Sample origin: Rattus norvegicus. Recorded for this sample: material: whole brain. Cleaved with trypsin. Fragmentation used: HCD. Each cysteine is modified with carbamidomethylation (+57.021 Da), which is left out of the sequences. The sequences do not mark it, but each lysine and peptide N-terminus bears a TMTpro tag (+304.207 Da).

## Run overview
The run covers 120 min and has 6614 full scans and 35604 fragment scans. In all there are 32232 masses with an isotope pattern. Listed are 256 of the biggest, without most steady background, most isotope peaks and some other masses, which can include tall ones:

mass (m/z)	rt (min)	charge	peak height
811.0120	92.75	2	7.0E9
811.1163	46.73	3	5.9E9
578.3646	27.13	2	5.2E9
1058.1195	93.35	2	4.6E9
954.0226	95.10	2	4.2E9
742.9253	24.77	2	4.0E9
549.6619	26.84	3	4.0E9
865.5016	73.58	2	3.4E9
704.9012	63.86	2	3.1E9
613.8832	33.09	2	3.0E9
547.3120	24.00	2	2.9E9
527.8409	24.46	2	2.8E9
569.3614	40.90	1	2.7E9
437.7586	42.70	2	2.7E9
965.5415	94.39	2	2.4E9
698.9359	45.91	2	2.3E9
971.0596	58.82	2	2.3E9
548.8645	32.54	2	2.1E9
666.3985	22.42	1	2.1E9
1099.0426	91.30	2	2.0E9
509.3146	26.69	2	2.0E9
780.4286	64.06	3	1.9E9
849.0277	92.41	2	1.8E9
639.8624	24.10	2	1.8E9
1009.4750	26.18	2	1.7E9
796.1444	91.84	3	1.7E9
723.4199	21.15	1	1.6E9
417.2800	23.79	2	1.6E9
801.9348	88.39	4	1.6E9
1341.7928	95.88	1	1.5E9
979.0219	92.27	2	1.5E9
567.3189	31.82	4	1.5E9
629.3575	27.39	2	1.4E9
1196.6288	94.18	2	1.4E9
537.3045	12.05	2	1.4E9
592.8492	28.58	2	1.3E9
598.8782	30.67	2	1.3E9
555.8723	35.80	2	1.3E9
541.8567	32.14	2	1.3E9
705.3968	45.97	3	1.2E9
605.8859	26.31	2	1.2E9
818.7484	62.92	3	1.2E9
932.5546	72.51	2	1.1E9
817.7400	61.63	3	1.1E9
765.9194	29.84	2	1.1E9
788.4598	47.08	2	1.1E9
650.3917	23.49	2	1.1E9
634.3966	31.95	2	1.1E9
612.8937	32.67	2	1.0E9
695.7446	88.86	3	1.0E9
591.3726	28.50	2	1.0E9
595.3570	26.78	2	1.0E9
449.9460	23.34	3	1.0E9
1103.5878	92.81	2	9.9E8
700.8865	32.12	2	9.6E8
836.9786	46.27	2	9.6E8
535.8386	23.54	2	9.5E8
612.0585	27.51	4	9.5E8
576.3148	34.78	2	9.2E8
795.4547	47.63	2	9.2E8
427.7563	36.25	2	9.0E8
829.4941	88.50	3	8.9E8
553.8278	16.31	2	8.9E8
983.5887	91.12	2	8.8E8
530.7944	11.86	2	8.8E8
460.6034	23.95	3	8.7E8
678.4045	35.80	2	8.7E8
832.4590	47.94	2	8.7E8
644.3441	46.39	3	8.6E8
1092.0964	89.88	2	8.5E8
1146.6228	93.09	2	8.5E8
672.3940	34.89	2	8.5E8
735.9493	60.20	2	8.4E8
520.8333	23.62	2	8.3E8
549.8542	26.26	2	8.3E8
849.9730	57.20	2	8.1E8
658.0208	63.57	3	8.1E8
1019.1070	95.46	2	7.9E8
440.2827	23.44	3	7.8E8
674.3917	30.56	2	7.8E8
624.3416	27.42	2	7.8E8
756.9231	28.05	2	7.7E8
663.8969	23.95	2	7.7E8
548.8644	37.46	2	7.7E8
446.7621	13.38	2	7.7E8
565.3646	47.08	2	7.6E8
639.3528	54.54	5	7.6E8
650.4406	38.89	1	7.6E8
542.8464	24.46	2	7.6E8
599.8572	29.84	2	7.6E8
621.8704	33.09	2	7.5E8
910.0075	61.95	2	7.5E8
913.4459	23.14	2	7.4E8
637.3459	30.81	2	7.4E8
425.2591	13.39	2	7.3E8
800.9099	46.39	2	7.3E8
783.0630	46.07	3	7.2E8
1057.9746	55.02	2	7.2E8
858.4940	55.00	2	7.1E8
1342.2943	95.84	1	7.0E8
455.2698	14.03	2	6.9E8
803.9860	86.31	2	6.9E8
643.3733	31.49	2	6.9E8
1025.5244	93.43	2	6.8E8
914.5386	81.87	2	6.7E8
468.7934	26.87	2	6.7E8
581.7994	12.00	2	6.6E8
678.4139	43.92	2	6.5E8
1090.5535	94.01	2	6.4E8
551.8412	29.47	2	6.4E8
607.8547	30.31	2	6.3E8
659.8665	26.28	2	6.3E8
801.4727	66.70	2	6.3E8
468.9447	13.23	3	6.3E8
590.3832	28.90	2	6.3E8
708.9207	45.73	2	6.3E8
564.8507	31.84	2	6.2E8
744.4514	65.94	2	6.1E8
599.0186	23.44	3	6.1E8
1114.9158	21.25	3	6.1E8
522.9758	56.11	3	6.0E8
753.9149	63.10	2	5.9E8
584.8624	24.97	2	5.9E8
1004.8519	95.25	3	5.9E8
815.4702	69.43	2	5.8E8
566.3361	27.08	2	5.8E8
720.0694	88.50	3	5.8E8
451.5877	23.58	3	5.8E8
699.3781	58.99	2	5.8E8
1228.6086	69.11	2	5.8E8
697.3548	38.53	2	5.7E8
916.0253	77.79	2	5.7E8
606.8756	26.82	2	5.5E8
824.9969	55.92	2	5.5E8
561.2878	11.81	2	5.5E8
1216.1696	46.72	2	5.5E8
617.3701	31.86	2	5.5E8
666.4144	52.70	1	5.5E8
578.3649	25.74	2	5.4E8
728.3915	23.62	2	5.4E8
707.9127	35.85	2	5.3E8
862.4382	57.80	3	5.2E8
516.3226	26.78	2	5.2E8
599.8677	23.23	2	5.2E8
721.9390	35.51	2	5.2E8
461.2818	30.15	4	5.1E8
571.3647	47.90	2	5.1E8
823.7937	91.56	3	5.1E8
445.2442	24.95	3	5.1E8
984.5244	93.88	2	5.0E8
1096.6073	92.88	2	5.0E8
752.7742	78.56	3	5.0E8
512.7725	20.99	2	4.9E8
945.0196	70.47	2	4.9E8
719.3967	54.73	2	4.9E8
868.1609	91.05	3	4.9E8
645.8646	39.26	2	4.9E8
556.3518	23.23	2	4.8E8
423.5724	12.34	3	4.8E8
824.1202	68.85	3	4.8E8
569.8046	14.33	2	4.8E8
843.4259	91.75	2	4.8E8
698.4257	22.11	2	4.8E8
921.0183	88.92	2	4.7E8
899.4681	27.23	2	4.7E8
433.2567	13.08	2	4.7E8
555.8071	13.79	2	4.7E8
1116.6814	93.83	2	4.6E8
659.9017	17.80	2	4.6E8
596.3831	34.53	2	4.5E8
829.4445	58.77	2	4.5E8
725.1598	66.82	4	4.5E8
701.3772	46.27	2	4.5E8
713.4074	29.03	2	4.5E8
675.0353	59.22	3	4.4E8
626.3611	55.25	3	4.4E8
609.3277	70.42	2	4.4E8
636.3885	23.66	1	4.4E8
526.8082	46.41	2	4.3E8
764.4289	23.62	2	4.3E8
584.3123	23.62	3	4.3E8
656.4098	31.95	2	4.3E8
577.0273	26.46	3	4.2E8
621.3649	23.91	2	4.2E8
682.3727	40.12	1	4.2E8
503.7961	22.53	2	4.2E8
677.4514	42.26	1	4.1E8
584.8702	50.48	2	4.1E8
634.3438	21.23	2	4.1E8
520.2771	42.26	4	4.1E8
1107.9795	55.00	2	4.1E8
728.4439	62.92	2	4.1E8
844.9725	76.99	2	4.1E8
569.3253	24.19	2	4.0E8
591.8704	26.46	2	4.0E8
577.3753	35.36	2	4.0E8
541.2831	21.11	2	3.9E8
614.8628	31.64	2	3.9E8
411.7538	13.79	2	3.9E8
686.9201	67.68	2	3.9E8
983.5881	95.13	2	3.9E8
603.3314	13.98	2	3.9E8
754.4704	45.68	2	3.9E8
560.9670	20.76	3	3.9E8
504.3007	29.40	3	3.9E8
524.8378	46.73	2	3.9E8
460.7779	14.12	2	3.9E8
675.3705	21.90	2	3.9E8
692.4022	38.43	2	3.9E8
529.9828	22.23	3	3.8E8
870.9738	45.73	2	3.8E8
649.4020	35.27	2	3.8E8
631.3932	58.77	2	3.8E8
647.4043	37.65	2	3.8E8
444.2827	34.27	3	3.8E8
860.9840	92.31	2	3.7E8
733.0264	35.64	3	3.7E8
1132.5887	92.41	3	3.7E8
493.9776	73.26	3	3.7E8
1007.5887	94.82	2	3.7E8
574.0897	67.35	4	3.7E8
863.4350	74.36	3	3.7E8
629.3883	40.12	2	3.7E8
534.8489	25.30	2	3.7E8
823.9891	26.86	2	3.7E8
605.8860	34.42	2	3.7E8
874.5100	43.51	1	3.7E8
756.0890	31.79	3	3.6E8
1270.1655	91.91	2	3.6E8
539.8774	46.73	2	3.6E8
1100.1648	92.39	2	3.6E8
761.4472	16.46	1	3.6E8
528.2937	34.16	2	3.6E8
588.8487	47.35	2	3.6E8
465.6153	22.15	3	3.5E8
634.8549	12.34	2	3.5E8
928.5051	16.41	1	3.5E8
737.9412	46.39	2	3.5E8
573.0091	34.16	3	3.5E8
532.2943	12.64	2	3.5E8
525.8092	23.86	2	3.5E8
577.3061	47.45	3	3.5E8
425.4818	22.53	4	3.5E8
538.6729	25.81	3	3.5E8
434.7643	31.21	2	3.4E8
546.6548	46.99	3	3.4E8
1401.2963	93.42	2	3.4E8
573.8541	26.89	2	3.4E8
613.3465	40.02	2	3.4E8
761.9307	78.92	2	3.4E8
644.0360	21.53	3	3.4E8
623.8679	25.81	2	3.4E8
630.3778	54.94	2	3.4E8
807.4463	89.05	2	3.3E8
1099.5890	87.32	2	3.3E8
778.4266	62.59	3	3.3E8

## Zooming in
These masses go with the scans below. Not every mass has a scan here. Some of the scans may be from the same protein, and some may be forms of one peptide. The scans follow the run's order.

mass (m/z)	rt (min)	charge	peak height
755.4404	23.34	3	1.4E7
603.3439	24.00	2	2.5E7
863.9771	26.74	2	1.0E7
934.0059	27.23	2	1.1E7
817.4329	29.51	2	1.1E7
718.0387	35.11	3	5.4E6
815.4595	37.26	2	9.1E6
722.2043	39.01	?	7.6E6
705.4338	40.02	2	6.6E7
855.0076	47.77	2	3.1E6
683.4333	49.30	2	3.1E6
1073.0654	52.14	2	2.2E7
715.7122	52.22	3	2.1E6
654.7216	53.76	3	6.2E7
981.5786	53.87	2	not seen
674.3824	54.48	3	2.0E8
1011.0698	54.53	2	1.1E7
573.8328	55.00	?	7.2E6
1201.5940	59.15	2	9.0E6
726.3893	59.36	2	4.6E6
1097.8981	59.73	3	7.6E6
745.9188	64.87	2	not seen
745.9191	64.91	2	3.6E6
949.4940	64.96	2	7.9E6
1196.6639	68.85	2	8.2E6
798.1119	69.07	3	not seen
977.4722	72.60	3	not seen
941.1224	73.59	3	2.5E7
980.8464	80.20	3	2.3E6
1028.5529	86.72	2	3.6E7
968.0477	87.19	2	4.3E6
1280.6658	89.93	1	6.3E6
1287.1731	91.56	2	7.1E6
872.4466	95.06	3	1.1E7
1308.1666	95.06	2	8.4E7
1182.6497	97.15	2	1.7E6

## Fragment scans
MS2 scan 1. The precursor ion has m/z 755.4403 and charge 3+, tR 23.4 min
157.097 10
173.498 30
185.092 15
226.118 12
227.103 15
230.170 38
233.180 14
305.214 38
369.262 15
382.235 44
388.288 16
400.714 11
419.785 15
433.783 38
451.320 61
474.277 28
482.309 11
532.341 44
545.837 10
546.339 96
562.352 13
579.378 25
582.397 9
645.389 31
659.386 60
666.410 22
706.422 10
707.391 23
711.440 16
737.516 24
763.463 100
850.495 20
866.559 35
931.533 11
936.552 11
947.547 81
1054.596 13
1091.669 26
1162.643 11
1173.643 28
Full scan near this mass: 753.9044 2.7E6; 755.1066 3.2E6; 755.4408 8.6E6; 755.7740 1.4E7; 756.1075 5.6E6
Peptide matches:
1) KEPQPEPSPSQK (confidence 99%)
Protein: Potassium voltage-gated channel subfamily KQT member 2 (Kcnq2, O88943)
Peak labels:
763.463  y4
546.339  b4^2+
947.547  y6
451.320  y1
659.386  b6^2+
382.235  y4^2+
433.783  b2^2+
305.214  cleaved tag
866.559  b2
1173.643  y8
474.277  y6^2+
1091.669  b4
579.378  y2
737.516  b1
666.410  y3
850.495  y5
227.103  internal-EP
185.092  internal-PS
369.262  b1^2+
562.352  y2-NH3
226.118  internal-PQ
482.309  b3^2+
157.097  internal-PS-CO

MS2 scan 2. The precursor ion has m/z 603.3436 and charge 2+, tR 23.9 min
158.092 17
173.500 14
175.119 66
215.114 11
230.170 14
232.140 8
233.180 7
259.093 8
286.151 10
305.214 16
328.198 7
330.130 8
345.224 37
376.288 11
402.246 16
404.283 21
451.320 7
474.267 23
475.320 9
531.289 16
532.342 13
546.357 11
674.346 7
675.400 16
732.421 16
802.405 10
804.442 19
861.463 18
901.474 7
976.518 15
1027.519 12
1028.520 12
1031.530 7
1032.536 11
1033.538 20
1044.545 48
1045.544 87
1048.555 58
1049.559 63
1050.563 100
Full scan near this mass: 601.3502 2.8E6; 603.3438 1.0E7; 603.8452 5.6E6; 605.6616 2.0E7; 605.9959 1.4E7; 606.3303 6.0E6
Peptide matches:
1) VQAEELGR (confidence 90%)
Protein: Inositol hexakisphosphate and diphosphoinositol-pentakisphosphate kinase 1 (Ppip5k1, P0C644)
Peak labels:
175.119  y1
345.224  y3
474.267  y4
404.283  b1
861.463  b5
158.092  y1-NH3
305.214  cleaved tag
732.421  b4
532.342  b2
376.288  a1
215.114  y2-NH3
802.405  y7
232.140  y2
330.130  internal-AEE
328.198  y3-NH3
674.346  y6

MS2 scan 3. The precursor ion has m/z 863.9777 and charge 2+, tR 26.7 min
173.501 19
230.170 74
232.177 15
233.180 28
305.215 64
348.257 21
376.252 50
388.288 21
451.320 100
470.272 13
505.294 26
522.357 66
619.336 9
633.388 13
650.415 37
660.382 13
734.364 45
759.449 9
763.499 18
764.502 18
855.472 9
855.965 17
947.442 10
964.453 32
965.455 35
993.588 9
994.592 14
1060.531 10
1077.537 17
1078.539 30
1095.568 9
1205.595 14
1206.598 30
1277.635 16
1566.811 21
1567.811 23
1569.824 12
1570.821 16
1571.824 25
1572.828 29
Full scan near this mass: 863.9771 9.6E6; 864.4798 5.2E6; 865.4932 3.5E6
Peptide matches:
1) AENDETLQAK (confidence 99%)
Protein: Treacher Collins Franceschetti syndrome 1, homolog (Predicted), isoform CRA_a (Tcof1_predicted, A6IXE0)
Peak labels:
451.320  y1
522.357  y2
305.215  cleaved tag
376.252  b1
734.364  b4
650.415  y3
965.455  b6 isotope
964.453  b6
505.294  b2
348.257  a1
763.499  y4
1077.537  b7
1205.595  b8
633.388  y3-NH3
619.336  b3
993.588  y6

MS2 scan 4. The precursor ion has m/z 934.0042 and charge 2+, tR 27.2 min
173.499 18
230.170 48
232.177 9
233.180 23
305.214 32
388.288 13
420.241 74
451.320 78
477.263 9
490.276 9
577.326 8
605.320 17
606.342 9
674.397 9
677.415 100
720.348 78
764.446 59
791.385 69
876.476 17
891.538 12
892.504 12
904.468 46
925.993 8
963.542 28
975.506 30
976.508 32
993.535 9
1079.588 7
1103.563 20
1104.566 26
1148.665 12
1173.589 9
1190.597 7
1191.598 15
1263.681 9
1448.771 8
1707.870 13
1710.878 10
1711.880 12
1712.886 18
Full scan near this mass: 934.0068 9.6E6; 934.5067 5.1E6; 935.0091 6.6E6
Peptide matches:
1) DGQDAIAQSPEK (confidence 99%)
Protein: SAFB-like transcription modulator (Sltm, A0A0G2K904)
Peak labels:
677.415  y3
720.348  b4
451.320  y1
420.241  b1
791.385  b5
764.446  y4
904.468  b6
305.214  cleaved tag
976.508  b7 isotope
975.506  b7
963.542  y6
1104.566  b8 isotope
1103.563  b8
876.476  a6
605.320  b3
892.504  y5
477.263  b2
577.326  a3
1190.597  b9

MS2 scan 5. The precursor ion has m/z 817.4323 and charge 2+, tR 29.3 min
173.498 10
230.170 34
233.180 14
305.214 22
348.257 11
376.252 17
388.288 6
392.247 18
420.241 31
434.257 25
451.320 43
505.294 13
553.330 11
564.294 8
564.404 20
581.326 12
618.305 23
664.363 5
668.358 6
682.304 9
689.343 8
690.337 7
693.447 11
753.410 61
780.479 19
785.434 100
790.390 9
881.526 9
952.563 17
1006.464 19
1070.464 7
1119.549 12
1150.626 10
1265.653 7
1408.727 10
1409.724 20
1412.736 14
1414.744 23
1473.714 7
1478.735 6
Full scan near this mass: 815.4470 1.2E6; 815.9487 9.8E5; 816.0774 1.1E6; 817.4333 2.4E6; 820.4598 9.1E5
Peptide matches:
1) DM[+15.9949]DATSELK (confidence 99%)
Protein: ER membrane protein complex subunit 5 (Mmgt1, B5DF51)
Peak labels:
785.434  precursor-CH4SO^2+
451.320  y1
420.241  b1
618.305  b3-CH4SO
305.214  cleaved tag
564.404  y2
1006.464  b7-CH4SO
780.479  y4
392.247  a1
952.563  y6
1119.549  b8-CH4SO
693.447  y3
1150.626  y8-CH4SO
881.526  y5
682.304  b3
790.390  b5-CH4SO
689.343  b4-CH4SO
1070.464  b7

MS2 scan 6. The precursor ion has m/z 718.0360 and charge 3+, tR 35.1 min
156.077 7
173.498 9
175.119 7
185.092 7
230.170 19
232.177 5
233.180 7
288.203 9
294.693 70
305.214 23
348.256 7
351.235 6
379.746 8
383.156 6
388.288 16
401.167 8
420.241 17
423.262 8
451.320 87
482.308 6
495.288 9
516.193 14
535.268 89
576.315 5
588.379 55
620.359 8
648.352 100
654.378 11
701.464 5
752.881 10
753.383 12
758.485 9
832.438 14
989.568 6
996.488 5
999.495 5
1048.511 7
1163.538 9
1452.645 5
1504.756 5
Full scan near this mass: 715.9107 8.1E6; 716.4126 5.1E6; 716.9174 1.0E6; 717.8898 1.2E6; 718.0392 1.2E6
Peptide matches:
1) DDLPSTDDSGSGLHK (confidence 99%)
Protein: Zinc finger, SWIM-type containing 8 (Zswim8, A0A8I6B124)
Peak labels:
648.352  b3
535.268  b2
451.320  y1
294.693  y2^2+
588.379  y2
305.214  cleaved tag
420.241  b1
516.193  internal-PSTDD
832.438  b5
753.383  y12^2+ isotope
752.881  y12^2+
495.288  y7^2+
758.485  y4
1163.538  b8
423.262  y5^2+
401.167  internal-PSTD
379.746  y4^2+
620.359  a3
185.092  internal-PS
1048.511  b7
351.235  y3^2+
989.568  y7
1504.756  y12
701.464  y3

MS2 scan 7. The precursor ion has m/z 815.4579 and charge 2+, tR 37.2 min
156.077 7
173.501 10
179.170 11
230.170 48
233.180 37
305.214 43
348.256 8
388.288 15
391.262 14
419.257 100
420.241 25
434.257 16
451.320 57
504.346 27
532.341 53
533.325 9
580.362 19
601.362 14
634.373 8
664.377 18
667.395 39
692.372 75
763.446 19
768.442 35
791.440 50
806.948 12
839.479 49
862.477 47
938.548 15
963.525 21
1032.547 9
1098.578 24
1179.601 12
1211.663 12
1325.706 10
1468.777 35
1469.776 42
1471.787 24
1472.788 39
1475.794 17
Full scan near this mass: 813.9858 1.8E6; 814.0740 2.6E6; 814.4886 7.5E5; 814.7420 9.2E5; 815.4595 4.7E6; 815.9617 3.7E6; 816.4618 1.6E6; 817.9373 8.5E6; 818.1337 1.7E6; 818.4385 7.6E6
Peptide matches:
1) NICVATSEK (confidence 99%)
Protein: Metabotropic glutamate receptor 2 (Grm2, P31421)
Peak labels:
419.257  b1
692.372  b3
451.320  y1
532.341  b2
791.440  b4
839.479  y5
862.477  b5
305.214  cleaved tag
667.395  y3
768.442  y4
504.346  a2
420.241  y5^2+
1098.578  y7
963.525  b6
580.362  y2
763.446  a4
664.377  a3
938.548  y6
391.262  a1
806.948  precursor-NH3^2+
1211.663  y8
1179.601  b8
1032.547  b7-H2O

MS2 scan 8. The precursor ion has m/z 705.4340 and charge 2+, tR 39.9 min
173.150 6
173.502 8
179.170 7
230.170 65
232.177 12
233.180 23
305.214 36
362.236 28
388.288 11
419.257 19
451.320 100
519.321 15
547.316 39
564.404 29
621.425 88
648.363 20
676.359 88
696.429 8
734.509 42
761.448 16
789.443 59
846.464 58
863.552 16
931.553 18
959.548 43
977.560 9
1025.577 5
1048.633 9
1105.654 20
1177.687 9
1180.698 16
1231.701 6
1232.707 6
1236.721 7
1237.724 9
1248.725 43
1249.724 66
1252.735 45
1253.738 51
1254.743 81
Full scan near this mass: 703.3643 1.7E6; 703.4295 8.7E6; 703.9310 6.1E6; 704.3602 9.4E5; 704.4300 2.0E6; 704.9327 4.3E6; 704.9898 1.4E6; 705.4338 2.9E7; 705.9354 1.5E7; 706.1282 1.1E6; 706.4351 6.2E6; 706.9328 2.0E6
Peptide matches:
1) GGQELGLK (confidence 99%)
Protein: Leucine carboxyl methyltransferase 1 (Lcmt1, Q6P4Z6)
Peak labels:
451.320  y1
676.359  b4
621.425  y3
789.443  b5
846.464  b6
959.548  b7
734.509  y4
547.316  b3
305.214  cleaved tag
564.404  y2
362.236  b1
648.363  a4
419.257  b2
931.553  a7
761.448  a5
863.552  y5
519.321  a3
1048.633  y7
696.429  precursor-H2O^2+

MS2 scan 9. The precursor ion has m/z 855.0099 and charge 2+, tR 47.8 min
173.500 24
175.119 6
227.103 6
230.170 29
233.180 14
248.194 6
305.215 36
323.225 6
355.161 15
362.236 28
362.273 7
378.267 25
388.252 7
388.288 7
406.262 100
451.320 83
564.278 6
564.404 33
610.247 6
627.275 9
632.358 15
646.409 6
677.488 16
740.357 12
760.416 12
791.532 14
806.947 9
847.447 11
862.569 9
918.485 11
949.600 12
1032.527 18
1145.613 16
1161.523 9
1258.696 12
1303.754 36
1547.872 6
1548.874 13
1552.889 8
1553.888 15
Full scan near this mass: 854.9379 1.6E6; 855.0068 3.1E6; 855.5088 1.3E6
Peptide matches:
1) TPEQSANLLK (confidence 99%)
Protein: Leucine carboxyl methyltransferase 1 (Lcmt1, Q6P4Z6)
Peak labels:
406.262  b1
451.320  y1
305.215  cleaved tag
1303.754  y9
564.404  y2
378.267  a1
1032.527  b7
677.488  y3
1145.613  b8
355.161  internal-PEQ
632.358  b3
791.532  y4
1258.696  b9
949.600  y6
760.416  b4
918.485  b6
847.447  b5
627.275  internal-PEQSAN
862.569  y5
227.103  internal-PE

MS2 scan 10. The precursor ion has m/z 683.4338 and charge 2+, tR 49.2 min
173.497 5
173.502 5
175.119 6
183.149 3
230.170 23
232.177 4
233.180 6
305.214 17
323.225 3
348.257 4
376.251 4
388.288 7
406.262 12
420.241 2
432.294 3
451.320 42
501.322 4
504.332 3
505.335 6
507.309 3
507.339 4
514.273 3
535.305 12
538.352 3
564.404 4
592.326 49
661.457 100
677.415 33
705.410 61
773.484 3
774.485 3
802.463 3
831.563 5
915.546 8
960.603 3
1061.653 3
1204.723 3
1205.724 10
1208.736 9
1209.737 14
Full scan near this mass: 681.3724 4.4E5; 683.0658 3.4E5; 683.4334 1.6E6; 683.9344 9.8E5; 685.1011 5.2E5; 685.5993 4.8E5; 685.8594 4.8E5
Peptide matches:
1) TDAIPIK (confidence 95%)
Protein: Nebulin (Neb, A0A8I5ZRN3)
Peak labels:
661.457  y3
705.410  b4
592.326  b3
451.320  y1
677.415  a4
305.214  cleaved tag
406.262  b1
915.546  b6
564.404  y2
802.463  b5
960.603  y6

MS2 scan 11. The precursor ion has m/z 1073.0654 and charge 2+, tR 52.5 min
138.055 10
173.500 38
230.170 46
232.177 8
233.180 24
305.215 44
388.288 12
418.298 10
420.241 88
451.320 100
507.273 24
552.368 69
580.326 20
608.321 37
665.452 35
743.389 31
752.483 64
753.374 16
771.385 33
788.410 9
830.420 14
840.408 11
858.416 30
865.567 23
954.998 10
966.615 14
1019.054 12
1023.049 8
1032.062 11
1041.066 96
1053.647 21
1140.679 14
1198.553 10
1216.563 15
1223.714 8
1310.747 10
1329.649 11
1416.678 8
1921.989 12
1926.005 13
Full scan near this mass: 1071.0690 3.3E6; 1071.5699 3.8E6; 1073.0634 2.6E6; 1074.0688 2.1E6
Peptide matches:
1) DSTYSM[+15.9949]SSTLSLTK (confidence 99%)
Protein: Ig kappa chain C region, A allele (P01836)
Peak labels:
451.320  y1
1041.066  precursor-CH4SO^2+
420.241  b1
552.368  y2
752.483  y4
305.215  cleaved tag
608.321  b3
665.452  y3
771.385  b4
743.389  a4
858.416  b5
507.273  b2
865.567  y5
1053.647  y7
580.326  a3
753.374  b4-H2O
1216.563  b9-CH4SO
966.615  y6
1140.679  y8
830.420  a5
840.408  b5-H2O
1329.649  b10-CH4SO
1310.747  y10-CH4SO
1223.714  y9-CH4SO
1416.678  b11-CH4SO

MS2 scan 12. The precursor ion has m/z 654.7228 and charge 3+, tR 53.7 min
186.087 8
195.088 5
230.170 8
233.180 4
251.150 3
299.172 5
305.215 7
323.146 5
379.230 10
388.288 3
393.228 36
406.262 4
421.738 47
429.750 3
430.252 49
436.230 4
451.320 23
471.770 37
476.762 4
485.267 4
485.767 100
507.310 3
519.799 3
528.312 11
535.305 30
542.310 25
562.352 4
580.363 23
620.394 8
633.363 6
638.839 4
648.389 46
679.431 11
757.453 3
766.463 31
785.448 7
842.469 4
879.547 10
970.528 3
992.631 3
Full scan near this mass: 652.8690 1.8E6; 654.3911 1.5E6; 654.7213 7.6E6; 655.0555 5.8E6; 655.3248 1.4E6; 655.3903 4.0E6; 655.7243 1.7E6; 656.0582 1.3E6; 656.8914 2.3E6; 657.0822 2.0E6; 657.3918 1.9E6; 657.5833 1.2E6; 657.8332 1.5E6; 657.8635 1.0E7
Peptide matches:
1) TELHGQLISVEK (confidence 99%)
Protein: SAFB-like transcription modulator (Sltm, A0A0G2K904)
Peak labels:
485.767  b6^2+
421.738  b5^2+
648.389  b3
393.228  b4^2+
766.463  y4
535.305  b2
542.310  b7^2+
580.363  y2
451.320  y1
679.431  y3
879.547  y5
186.087  internal-GQ
620.394  a3
305.215  cleaved tag
785.448  b4
633.363  b9-H2O^2+
195.088  internal-HG
323.146  internal-HGQ
299.172  internal-GQL
842.469  b5
476.762  b6-H2O^2+
436.230  internal-LHGQ
406.262  b1
562.352  y2-H2O
992.631  y6
251.150  internal-LH
757.453  a4
970.528  b6
507.310  a2

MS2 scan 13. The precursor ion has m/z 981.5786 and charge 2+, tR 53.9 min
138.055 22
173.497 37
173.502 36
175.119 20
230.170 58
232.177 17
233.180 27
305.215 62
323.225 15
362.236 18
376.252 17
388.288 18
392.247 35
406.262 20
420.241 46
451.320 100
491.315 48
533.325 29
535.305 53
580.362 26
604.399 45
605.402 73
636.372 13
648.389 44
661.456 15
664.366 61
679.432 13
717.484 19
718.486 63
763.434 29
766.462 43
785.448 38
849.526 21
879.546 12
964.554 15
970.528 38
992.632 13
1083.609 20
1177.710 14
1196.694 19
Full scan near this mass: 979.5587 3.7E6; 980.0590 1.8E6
The same neutral mass as scan 12, at another charge and at about the same time. Shared peaks include that scan's b4, b6, y1, y2, y3, y4, y5 and y6.
Peptide matches:
1) TELHGQLISVEK (confidence 99%)
Protein: SAFB-like transcription modulator (Sltm, A0A0G2K904)
Peak labels:
451.320  y1
305.215  cleaved tag
535.305  b2
648.389  b3
766.462  y4
785.448  b4
970.528  b6
580.362  y2
1083.609  b7
406.262  b1
1196.694  b8
1177.710  y8
992.632  y6
679.432  y3
879.546  y5

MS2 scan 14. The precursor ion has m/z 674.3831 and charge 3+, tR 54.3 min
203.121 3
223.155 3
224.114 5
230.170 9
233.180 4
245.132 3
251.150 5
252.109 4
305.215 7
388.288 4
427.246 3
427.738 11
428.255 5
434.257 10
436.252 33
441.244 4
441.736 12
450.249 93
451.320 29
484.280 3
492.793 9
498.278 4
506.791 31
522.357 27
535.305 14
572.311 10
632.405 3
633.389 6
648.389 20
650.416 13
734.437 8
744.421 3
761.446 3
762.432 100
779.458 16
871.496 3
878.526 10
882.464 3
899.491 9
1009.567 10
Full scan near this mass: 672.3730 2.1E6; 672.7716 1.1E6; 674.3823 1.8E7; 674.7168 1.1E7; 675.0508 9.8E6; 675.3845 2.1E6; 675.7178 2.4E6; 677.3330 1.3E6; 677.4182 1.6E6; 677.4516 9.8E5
Peptide matches:
1) ETLNHLMVEQAK (confidence 99%)
Protein: Unconventional myosin-Va (Myo5a, Q9QYF3)
Peak labels:
762.432  b4
450.249  b5^2+
506.791  b6^2+
451.320  y1
522.357  y2
648.389  b3
779.458  y4
535.305  b2
650.416  y3
441.736  b5-NH3^2+
878.526  y5
572.311  b7^2+
1009.567  y6
434.257  b1
899.491  b5
734.437  a4
305.215  cleaved tag
633.389  y3-NH3
251.150  internal-HL
224.114  internal-NH-CO
252.109  internal-NH
498.278  b6-NH3^2+
441.244  b5-H2O^2+
871.496  a5
245.132  internal-LM
744.421  b4-H2O
223.155  internal-HL-CO
761.446  y4-H2O
882.464  b5-NH3
632.405  y3-H2O

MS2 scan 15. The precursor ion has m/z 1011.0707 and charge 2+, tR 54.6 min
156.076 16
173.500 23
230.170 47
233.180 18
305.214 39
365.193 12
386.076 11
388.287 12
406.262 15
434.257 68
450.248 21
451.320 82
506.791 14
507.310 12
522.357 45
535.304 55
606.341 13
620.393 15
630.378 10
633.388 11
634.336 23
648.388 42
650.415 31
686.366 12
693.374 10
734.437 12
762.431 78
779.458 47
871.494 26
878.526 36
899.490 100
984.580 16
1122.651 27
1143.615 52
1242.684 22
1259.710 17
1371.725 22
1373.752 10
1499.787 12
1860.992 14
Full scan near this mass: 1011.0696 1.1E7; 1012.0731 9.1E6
The same neutral mass as scan 14, at another charge and at about the same time. Shared peaks include that scan's b4, b5, b6^2+, y1, y2, y3, y4 and y5.
Peptide matches:
1) ETLNHLMVEQAK (confidence 99%)
Protein: Unconventional myosin-Va (Myo5a, Q9QYF3)
Peak labels:
899.490  b5
451.320  y1
762.431  b4
434.257  b1
535.304  b2
1143.615  b7
779.458  y4
522.357  y2
648.388  b3
305.214  cleaved tag
878.526  y5
650.415  y3
1122.651  y7
871.494  a5
1242.684  b8
1371.725  b9
1259.710  y8
620.393  a3
406.262  a1
506.791  b6^2+
365.193  internal-LNH
1499.787  b10
686.366  b9^2+
507.310  a2
734.437  a4
633.388  y3-NH3
630.378  b3-H2O
1373.752  y9

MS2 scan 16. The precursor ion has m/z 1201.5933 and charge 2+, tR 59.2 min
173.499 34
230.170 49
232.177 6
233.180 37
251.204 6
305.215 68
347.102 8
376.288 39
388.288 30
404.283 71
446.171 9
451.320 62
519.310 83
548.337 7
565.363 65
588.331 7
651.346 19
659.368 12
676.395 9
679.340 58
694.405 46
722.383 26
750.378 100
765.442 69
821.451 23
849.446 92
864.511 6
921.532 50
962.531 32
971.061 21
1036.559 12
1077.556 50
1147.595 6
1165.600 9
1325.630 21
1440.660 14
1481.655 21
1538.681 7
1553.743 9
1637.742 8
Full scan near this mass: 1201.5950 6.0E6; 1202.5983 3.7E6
Peptide matches:
1) VDCAVLDCEDGVAENK (confidence 99%)
Protein: Citramalyl-CoA lyase, mitochondrial (Clybl, Q5I0K3)
Peak labels:
750.378  b4
849.446  b5
519.310  b2
404.283  b1
765.442  y4
305.215  cleaved tag
565.363  y2
451.320  y1
679.340  b3
921.532  y6
1077.556  b7
694.405  y3
376.288  a1
962.531  b6
722.383  a4
821.451  a5
1325.630  y9
1481.655  b10
651.346  a3
1440.660  y10
1036.559  y7
446.171  internal-DCAV
676.395  y3-H2O
1165.600  y8
1553.743  y11
1637.742  b12
347.102  internal-DCA
1538.681  b11
548.337  y2-NH3
864.511  y5
1147.595  y8-H2O

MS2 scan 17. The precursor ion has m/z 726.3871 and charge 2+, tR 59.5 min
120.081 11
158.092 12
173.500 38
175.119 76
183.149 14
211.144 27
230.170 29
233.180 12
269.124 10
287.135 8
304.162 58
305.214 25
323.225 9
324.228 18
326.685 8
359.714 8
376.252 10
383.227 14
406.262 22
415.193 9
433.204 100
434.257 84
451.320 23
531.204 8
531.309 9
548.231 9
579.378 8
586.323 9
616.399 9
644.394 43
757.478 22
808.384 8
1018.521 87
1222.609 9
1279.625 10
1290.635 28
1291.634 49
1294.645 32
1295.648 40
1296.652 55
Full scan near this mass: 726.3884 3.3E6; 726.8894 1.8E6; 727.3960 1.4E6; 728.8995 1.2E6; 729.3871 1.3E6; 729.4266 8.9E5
Peptide matches:
1) EPLIFDEER (confidence 99%)
Protein: Cadherin-7 (Cdh7, Q5DWV2)
Peak labels:
433.204  y3
1018.521  y8
434.257  b1
175.119  y1
304.162  y2
644.394  b3
211.144  internal-PL
305.214  cleaved tag
406.262  a1
757.478  b4
324.228  internal-PLI
183.149  internal-PL-CO
158.092  y1-NH3
120.081  immonium F
531.309  b2
415.193  y3-H2O
548.231  y4
586.323  internal-PLIFD
616.399  a3
531.204  y4-NH3
808.384  y6
287.135  y2-NH3

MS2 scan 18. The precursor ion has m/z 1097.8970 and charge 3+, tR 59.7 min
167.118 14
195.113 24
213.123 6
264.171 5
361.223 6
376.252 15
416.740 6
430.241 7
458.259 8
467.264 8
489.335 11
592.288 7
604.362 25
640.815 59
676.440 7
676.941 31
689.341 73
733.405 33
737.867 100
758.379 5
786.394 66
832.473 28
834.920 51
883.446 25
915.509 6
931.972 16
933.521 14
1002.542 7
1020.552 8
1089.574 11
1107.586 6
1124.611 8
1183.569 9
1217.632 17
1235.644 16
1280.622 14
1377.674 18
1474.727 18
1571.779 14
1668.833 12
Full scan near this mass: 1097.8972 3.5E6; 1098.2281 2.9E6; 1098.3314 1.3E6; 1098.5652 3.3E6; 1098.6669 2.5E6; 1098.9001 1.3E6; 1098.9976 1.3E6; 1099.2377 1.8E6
Peptide matches:
1) ALDEVTSSQPPPPPPPPPPAQEAQESAPR (confidence 99%)
Protein: Drebrin (Dbn1, Q07266)
Peak labels:
737.867  y14^2+
689.341  y13^2+
786.394  y15^2+
640.815  y12^2+
834.920  y16^2+
733.405  b4
832.473  b5
604.362  b3
883.446  y17^2+
195.113  internal-PP
1377.674  y13
1474.727  y14
1217.632  b9-H2O
931.972  y18^2+
1235.644  b9
376.252  b1
1571.779  y15
933.521  b6
167.118  internal-PP-CO
1280.622  y12
1668.833  y16
489.335  b2
1089.574  b8-H2O
1183.569  y11
1020.552  b7
592.288  y11^2+
430.241  y4
1002.542  b7-H2O
915.509  b6-H2O
1107.586  b8
758.379  y7

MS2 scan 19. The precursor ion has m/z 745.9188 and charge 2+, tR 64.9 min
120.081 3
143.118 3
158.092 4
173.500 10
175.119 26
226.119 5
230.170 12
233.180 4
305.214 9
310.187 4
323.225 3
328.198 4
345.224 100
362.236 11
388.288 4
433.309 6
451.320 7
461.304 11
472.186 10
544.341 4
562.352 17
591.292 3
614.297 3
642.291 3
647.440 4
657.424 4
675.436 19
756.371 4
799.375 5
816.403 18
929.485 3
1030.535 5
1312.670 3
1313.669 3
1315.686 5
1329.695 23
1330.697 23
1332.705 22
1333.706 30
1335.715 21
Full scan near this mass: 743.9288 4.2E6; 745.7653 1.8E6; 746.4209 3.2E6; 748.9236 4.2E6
Peptide matches:
1) GVTLPGAMDGIR (confidence 99%)
Protein: Sodium-dependent dopamine transporter (Slc6a3, P23977)
Peak labels:
345.224  y3
175.119  y1
675.436  b4
816.403  y8
562.352  b3
362.236  b1
461.304  b2
472.186  internal-PGAMD
305.214  cleaved tag
433.309  a2
226.119  internal-PGA
1030.535  y10
799.375  y8-NH3
328.198  y3-NH3
158.092  y1-NH3
657.424  b4-H2O
544.341  b3-H2O
647.440  a4
929.485  y9
591.292  y5

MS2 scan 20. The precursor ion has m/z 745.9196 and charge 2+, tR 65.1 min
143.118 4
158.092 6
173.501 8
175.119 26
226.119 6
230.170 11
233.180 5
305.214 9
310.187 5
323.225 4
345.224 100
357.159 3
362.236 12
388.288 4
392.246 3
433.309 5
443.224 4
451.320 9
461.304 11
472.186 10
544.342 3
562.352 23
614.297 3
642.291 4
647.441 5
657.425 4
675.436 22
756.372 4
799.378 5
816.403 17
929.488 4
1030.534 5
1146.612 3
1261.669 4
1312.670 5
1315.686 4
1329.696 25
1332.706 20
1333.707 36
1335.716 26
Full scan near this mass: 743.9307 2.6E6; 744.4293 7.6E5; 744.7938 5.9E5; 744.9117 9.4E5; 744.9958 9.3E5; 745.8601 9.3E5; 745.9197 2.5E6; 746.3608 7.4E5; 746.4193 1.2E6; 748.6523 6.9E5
The same precursor as scan 19 and at about the same time. The peaks in common include that scan's b2, b3, b4, y1, y3, y8, y9 and y10.
Peptide matches:
1) GVTLPGAMDGIR (confidence 99%)
Protein: Sodium-dependent dopamine transporter (Slc6a3, P23977)
Peak labels:
345.224  y3
175.119  y1
562.352  b3
675.436  b4
816.403  y8
362.236  b1
461.304  b2
472.186  internal-PGAMD
305.214  cleaved tag
158.092  y1-NH3
226.119  internal-PGA
433.309  a2
799.378  y8-NH3
1030.534  y10
647.441  a4
657.425  b4-H2O
443.224  y4-NH3
929.488  y9
1146.612  b9
357.159  internal-PGAM
544.342  b3-H2O

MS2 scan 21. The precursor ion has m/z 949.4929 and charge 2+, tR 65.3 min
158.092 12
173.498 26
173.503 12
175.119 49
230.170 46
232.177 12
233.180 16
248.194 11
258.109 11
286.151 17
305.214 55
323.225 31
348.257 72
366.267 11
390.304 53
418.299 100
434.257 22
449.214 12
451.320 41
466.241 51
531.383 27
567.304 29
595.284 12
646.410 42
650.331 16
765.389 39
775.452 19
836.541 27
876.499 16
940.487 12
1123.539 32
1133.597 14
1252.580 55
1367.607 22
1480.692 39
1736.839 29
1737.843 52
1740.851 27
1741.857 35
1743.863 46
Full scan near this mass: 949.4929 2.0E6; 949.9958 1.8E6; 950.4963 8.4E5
Peptide matches:
1) ILDETQEAVEYQR (confidence 99%)
Protein: Charged multivesicular body protein 6 (Chmp6, A0A8I6AQ75)
Peak labels:
418.299  b1
305.214  cleaved tag
1252.580  y10
390.304  a1
466.241  y3
175.119  y1
646.410  b3
765.389  y6
1480.692  y12
1123.539  y9
531.383  b2
1367.607  y11
775.452  b4
286.151  y2-NH3
876.499  b5
1133.597  b7
158.092  y1-NH3
940.487  precursor-H2O^2+
595.284  y4
449.214  y3-NH3
258.109  internal-QE

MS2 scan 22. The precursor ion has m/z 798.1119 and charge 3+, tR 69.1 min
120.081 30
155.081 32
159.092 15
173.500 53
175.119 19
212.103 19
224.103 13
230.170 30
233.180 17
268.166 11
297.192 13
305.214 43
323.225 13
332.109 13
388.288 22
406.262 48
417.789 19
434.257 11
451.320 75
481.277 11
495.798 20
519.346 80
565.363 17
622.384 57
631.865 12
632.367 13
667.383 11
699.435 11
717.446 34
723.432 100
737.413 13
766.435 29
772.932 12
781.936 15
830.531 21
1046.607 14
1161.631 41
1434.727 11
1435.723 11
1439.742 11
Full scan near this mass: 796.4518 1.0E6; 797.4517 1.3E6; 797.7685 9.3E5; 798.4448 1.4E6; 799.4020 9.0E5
Peptide matches:
1) TLPTLSEDPSGPGITGNK (confidence 99%)
Protein: Transient receptor potential cation channel subfamily V member 2 (Trpv2, Q9WUD2)
Peak labels:
723.432  y4
519.346  b2
451.320  y1
622.384  y3
406.262  b1
305.214  cleaved tag
1161.631  b8
717.446  b4
155.081  internal-GP
830.531  b5
495.798  y7^2+
212.103  internal-GPG
565.363  y2
1046.607  b7
332.109  internal-SED
699.435  b4-H2O
268.166  internal-PGI

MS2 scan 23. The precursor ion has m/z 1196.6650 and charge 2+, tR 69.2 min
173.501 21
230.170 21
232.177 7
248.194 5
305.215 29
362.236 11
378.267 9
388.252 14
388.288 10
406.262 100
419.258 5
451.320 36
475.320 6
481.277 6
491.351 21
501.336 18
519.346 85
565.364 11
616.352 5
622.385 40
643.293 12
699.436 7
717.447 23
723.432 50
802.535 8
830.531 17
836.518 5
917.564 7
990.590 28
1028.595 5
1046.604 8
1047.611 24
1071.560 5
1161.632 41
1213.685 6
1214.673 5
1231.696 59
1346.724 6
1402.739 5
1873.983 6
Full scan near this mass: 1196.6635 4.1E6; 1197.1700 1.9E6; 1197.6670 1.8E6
The same neutral mass as scan 22, in a different charge state and at about the same time. Shared peaks include scan 22's b4, b5, b7, b8, y1, y2, y3 and y4.
Peptide matches:
1) TLPTLSEDPSGPGITGNK (confidence 99%)
Protein: Transient receptor potential cation channel subfamily V member 2 (Trpv2, Q9WUD2)
Peak labels:
406.262  b1
519.346  b2
1231.696  y10
723.432  y4
1161.632  b8
622.385  y3
451.320  y1
305.215  cleaved tag
990.590  y7
1047.611  y8
717.447  b4
491.351  a2
501.336  b2-H2O
830.531  b5
643.293  internal-PTLSED
565.364  y2
378.267  a1
802.535  a5
1046.604  b7
917.564  b6
699.436  b4-H2O
1346.724  y11
1213.685  y10-H2O
1873.983  y16
1028.595  b7-H2O
1214.673  y10-NH3
1402.739  b11
836.518  y5
616.352  y10^2+

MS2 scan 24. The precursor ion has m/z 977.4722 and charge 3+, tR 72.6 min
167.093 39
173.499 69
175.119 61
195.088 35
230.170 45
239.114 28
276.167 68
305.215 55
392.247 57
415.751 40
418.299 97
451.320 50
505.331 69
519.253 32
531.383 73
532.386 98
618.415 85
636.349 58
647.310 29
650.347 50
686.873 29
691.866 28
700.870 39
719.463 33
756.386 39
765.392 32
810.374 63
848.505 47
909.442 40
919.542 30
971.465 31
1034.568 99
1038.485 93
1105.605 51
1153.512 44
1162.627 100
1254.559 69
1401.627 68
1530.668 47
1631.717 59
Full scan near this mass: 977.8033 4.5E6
Peptide matches:
1) SLLTEADAGHTEFTDEVYQNETR (confidence 99%)
Protein: Myoferlin (Myof, A0ABK0LPZ8)
Peak labels:
1162.627  b9
1034.568  b7
1038.485  y8
618.415  b3
505.331  b2
1254.559  y10
276.167  y2
1401.627  y11
810.374  y6
175.119  y1
1631.717  y13
392.247  b1
305.215  cleaved tag
1105.605  b8
650.347  b10^2+
848.505  b5
1530.668  y12
1153.512  y9
909.442  y7
167.093  internal-GH-CO
756.386  b12-H2O^2+
700.870  b11^2+
195.088  internal-GH
719.463  b4
765.392  b12^2+
519.253  y4
971.465  precursor-H2O^3+
919.542  b6
647.310  y5
691.866  b11-H2O^2+
239.114  internal-HT

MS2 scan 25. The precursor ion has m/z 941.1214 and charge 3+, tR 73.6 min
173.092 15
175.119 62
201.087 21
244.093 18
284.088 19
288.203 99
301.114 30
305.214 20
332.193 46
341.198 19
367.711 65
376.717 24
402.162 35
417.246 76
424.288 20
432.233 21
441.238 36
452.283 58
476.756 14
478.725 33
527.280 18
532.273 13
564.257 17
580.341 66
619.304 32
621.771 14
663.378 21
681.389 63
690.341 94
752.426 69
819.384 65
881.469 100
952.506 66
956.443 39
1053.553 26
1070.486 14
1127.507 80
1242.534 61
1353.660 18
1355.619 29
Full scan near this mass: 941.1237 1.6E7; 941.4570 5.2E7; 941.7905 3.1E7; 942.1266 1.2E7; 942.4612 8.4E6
Peptide matches:
1) FQTAEATGQDLLDGNHEASDEIR (confidence 99%)
Protein: Spectrin alpha chain, erythrocytic 1 (Spta1, D4A678)
Peak labels:
881.469  b5
288.203  y2
690.341  y6
1127.507  y10
417.246  y3
752.426  b4
580.341  b2
952.506  b6
819.384  y7
681.389  b3
175.119  y1
1242.534  y11
452.283  b1
956.443  y8
402.162  internal-TGQD
478.725  y8^2+
619.304  y5
301.114  internal-GQD
1355.619  y12
1053.553  b7
663.378  b3-H2O
201.087  internal-AE
305.214  cleaved tag
424.288  a1
244.093  internal-QD
1353.660  b10
564.257  y10^2+
173.092  internal-TA
621.771  y11^2+
1070.486  y9
532.273  y4

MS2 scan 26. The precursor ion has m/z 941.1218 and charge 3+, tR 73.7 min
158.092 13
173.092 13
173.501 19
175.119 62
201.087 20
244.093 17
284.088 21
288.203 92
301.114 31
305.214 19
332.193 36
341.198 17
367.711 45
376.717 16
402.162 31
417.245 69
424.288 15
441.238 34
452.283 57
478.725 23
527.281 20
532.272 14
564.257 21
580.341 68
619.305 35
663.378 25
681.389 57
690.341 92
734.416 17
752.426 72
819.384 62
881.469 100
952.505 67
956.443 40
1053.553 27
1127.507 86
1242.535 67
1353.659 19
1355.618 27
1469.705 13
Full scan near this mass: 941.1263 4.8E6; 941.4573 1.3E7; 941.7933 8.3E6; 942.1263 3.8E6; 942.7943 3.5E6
Same precursor as scan 25 and at about the same time. Shared peaks include that scan's y6, y7, y8, y8^2+, y10, y10^2+, y11 and y12.
Peptide matches:
1) FQTAEATGQDLLDGNHEASDEIR (confidence 99%)
Protein: Spectrin alpha chain, erythrocytic 1 (Spta1, D4A678)
Peak labels:
881.469  b5
288.203  y2
690.341  y6
1127.507  y10
752.426  b4
417.245  y3
580.341  b2
952.505  b6
1242.535  y11
819.384  y7
175.119  y1
452.283  b1
681.389  b3
956.443  y8
619.305  y5
301.114  internal-GQD
402.162  internal-TGQD
1355.618  y12
1053.553  b7
663.378  b3-H2O
478.725  y8^2+
564.257  y10^2+
201.087  internal-AE
305.214  cleaved tag
1353.659  b10
734.416  b4-H2O
244.093  internal-QD
424.288  a1
532.272  y4
158.092  y1-NH3
173.092  internal-TA

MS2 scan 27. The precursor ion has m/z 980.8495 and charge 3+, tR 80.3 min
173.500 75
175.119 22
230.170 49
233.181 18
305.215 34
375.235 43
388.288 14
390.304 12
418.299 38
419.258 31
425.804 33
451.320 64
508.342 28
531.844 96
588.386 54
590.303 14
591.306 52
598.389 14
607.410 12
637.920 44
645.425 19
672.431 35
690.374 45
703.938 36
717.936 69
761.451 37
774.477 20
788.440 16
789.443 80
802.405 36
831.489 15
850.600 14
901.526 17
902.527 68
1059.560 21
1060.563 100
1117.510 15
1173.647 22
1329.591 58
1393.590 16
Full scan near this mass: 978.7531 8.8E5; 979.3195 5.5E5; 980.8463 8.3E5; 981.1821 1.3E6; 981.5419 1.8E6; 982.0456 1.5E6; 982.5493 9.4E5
Peptide matches:
1) LKPDIVCIPDEADM[+15.9949]GTADSLR (confidence 90%)
Protein: Translation initiation factor eIF2B subunit gamma (Eif2b3, P70541)
Peak labels:
531.844  b4^2+
717.936  b7^2+
1329.591  y13-CH4SO
588.386  b5^2+
637.920  b6^2+
375.235  y3
418.299  b1
802.405  y8-CH4SO
305.215  cleaved tag
425.804  b2^2+
175.119  y1
774.477  b8^2+
1393.590  y13
1117.510  y11-CH4SO
850.600  b2
390.304  a1
Probably mixed in: NGDVVIPSDYFK (2+), giving y1 451.320, b3 591.306, y2 598.389, b4 690.374, y3 761.451, b5 789.443, b6 902.527, y6 1060.563, y7 1173.647

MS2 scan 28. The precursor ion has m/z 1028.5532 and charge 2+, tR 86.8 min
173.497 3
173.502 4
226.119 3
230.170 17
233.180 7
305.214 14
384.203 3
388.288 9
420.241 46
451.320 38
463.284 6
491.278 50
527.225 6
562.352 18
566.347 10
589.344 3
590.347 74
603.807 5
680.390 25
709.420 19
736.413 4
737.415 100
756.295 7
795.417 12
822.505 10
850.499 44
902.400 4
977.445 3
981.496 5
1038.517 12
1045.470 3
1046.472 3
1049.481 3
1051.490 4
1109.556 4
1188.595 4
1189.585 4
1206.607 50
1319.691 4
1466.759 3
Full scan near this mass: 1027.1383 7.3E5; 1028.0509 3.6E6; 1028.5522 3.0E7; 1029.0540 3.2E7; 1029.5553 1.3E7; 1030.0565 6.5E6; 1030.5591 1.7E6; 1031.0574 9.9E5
Peptide matches:
1) DAVFIPAGWDNDK (confidence 99%)
Protein: Cytoplasmic dynein 1 light intermediate chain 1 (Dync1li1, Q9QXU8)
Peak labels:
737.415  b4
590.347  b3
1206.607  y8
491.278  b2
420.241  b1
850.499  b5
451.320  y1
680.390  y3
709.420  a4
562.352  a3
305.214  cleaved tag
795.417  y4
1038.517  y6
566.347  y2
822.505  a5
527.225  internal-PAGWD
463.284  a2
981.496  y5
603.807  y8^2+
1189.585  y8-NH3
1319.691  y9
1188.595  y8-H2O
1109.556  y7
1466.759  y10
226.119  internal-PAG

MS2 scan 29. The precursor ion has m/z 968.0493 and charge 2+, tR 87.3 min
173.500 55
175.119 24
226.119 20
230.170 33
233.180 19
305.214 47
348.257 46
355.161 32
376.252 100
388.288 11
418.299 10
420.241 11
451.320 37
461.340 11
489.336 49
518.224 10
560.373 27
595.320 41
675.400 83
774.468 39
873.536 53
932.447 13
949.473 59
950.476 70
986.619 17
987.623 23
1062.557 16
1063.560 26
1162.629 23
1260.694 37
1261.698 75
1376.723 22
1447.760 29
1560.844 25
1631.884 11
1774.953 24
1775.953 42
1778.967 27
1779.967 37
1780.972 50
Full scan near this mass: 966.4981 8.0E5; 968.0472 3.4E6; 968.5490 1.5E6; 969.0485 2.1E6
Peptide matches:
1) ALADVVIPQEYGISR (confidence 99%)
Protein: Inositol hexakisphosphate and diphosphoinositol-pentakisphosphate kinase 1 (Ppip5k1, P0C644)
Peak labels:
376.252  b1
675.400  b4
950.476  y8 isotope
949.473  y8
873.536  b6
489.336  b2
305.214  cleaved tag
348.257  a1
595.320  y5
774.468  b5
1260.694  y11
355.161  internal-PQE
560.373  b3
175.119  y1
226.119  internal-PQ
986.619  b7
1062.557  y9
932.447  y8-NH3
461.340  a2
518.224  internal-PQEY

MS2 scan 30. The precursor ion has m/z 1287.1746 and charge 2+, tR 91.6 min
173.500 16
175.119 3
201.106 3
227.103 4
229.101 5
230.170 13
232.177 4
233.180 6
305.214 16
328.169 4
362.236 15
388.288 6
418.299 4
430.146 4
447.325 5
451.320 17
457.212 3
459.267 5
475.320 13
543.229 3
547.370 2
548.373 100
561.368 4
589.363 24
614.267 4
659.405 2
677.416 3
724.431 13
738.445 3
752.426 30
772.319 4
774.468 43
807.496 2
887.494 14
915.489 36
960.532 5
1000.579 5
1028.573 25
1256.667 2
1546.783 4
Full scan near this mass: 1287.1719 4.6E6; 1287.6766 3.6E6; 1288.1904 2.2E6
Peptide matches:
1) GLNYYLPMVEEGEPEPK (confidence 99%)
Protein: Spectrin alpha chain, erythrocytic 1 (Spta1, D4A678)
Peak labels:
548.373  y2
774.468  y4
915.489  b5
752.426  b4
1028.573  b6
589.363  b3
451.320  y1
305.214  cleaved tag
362.236  b1
887.494  a5
724.431  a4
475.320  b2
960.532  y6
447.325  a2
229.101  internal-PM
1000.579  a6
561.368  a3
227.103  internal-EP
328.169  internal-PMV
457.212  internal-PMVE
201.106  internal-PM-CO
677.416  y3
1256.667  b8
659.405  y3-H2O

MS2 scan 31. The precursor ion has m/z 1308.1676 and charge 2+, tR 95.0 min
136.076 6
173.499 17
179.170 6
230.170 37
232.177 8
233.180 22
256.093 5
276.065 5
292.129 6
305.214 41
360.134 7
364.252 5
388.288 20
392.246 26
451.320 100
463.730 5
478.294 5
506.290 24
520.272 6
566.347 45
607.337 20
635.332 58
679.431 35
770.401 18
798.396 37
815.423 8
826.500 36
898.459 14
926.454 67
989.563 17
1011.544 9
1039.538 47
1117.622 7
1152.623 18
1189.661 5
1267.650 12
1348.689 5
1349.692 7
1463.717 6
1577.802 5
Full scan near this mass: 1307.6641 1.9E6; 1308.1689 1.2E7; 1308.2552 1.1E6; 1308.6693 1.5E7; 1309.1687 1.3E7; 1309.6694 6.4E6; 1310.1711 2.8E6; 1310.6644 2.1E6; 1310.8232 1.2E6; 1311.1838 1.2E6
Peptide matches:
1) SNEYQLIDCAQYFLDK (confidence 99%)
Protein: Guanine nucleotide-binding protein G(s) subunit alpha isoforms short (Gnas, P63095)
Peak labels:
451.320  y1
926.454  b5
635.332  b3
1039.538  b6
566.347  y2
305.214  cleaved tag
798.396  b4
826.500  y4
679.431  y3
392.246  b1
506.290  b2
607.337  a3
770.401  a4
1152.623  b7
989.563  y5
898.459  a5
1267.650  b8
1011.544  a6
1117.622  y6
1349.692  y8 isotope
360.134  internal-CAQ
1463.717  y9
136.076  immonium Y
292.129  internal-YQ
364.252  a1
276.065  internal-DC
478.294  a2
1348.689  y8

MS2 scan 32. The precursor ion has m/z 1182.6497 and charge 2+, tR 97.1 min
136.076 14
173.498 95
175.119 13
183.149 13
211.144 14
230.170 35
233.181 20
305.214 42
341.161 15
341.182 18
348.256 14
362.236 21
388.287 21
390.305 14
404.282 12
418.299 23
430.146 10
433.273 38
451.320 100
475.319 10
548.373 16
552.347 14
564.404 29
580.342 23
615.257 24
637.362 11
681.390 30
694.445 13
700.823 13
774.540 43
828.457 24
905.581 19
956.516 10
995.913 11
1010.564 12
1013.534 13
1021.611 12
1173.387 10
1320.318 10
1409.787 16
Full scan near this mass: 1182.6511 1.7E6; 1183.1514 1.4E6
Peptide matches:
1) GAFTFQGSMIDMPLLK (confidence 99%)
Protein: Citramalyl-CoA lyase, mitochondrial (Clybl, Q5I0K3)
Peak labels:
451.320  y1
774.540  y4
305.214  cleaved tag
433.273  b2
681.390  b4
564.404  y2
828.457  b5
580.342  b3
362.236  b1
905.581  y5
211.144  internal-PL
552.347  a3
1013.534  b7
183.149  internal-PL-CO
956.516  b6

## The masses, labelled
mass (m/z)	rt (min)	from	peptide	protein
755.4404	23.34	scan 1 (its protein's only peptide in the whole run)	KEPQPEPSPSQK	Kcnq2 (rests on one peptide)
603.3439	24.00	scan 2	VQAEELGR	Ppip5k1
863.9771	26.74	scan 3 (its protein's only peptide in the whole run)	AENDETLQAK	Treacher Collins Franceschetti syndrome 1, homolog (Predicted), isoform CRA_a (A6IXE0) (rests on one peptide)
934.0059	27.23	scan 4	DGQDAIAQSPEK	Sltm
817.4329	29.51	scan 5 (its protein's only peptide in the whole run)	DM[+15.9949]DATSELK	Mmgt1 (rests on one peptide)
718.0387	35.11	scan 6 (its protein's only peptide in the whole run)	DDLPSTDDSGSGLHK	Zswim8 (rests on one peptide)
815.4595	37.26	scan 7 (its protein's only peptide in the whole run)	NICVATSEK	Grm2 (rests on one peptide)
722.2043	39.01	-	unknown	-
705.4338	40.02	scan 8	GGQELGLK	Lcmt1
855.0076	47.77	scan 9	TPEQSANLLK	Lcmt1
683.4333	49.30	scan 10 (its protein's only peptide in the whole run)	TDAIPIK	Neb (rests on one peptide)
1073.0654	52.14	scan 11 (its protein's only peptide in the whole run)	DSTYSM[+15.9949]SSTLSLTK	Ig kappa chain C region, A allele (P01836) (rests on one peptide)
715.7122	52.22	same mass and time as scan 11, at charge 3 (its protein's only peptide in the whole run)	DSTYSM[+15.9949]SSTLSLTK	Ig kappa chain C region, A allele (P01836) (rests on one peptide)
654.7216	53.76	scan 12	TELHGQLISVEK	Sltm
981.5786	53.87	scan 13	TELHGQLISVEK	Sltm
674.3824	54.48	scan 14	ETLNHLMVEQAK	Myo5a
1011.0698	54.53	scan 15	ETLNHLMVEQAK	Myo5a
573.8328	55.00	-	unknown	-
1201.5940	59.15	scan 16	VDCAVLDCEDGVAENK	Clybl
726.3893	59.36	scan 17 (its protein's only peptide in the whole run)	EPLIFDEER	Cdh7 (rests on one peptide)
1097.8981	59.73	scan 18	ALDEVTSSQPPPPPPPPPPAQEAQESAPR	Dbn1
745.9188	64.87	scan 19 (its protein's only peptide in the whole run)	GVTLPGAMDGIR	Slc6a3 (rests on one peptide)
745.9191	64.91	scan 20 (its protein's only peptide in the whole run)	GVTLPGAMDGIR	Slc6a3 (rests on one peptide)
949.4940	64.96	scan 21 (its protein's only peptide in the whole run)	ILDETQEAVEYQR	Chmp6 (rests on one peptide)
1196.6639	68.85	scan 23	TLPTLSEDPSGPGITGNK	Trpv2
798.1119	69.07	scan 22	TLPTLSEDPSGPGITGNK	Trpv2
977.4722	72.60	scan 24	SLLTEADAGHTEFTDEVYQNETR	Myof
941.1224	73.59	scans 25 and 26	FQTAEATGQDLLDGNHEASDEIR	Spta1
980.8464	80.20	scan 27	LKPDIVCIPDEADM[+15.9949]GTADSLR	Eif2b3
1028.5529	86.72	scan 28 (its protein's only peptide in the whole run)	DAVFIPAGWDNDK	Dync1li1 (rests on one peptide)
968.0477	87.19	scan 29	ALADVVIPQEYGISR	Ppip5k1
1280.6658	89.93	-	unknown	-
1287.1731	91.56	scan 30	GLNYYLPMVEEGEPEPK	Spta1
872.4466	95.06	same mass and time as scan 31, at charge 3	SNEYQLIDCAQYFLDK	Gnas
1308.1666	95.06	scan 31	SNEYQLIDCAQYFLDK	Gnas
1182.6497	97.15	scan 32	GAFTFQGSMIDMPLLK	Clybl

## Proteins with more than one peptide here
- Scans 2 and 29: 2 peptides of Inositol hexakisphosphate and diphosphoinositol-pentakisphosphate kinase 1 (Ppip5k1, P0C644). These scans cover residues 535-542 and 768-782 of its 1434 residues.
- Scans 4, 12 and 13: 2 peptides of SAFB-like transcription modulator (Sltm, A0A0G2K904). These scans cover residues 283-294 and 450-461 of its 1034 residues.
- Scans 8 and 9: 2 peptides of Leucine carboxyl methyltransferase 1 (Lcmt1, Q6P4Z6). These scans cover residues 203-212 and 321-328 of its 332 residues.
- Scans 16 and 32: 2 peptides of Citramalyl-CoA lyase, mitochondrial (Clybl, Q5I0K3). These scans cover residues 65-80 and 308-323 of its 338 residues.
- Scans 25, 26 and 30: 2 peptides of Spectrin alpha chain, erythrocytic 1 (Spta1, D4A678). These scans cover residues 424-446 and 2298-2314 of its 2415 residues.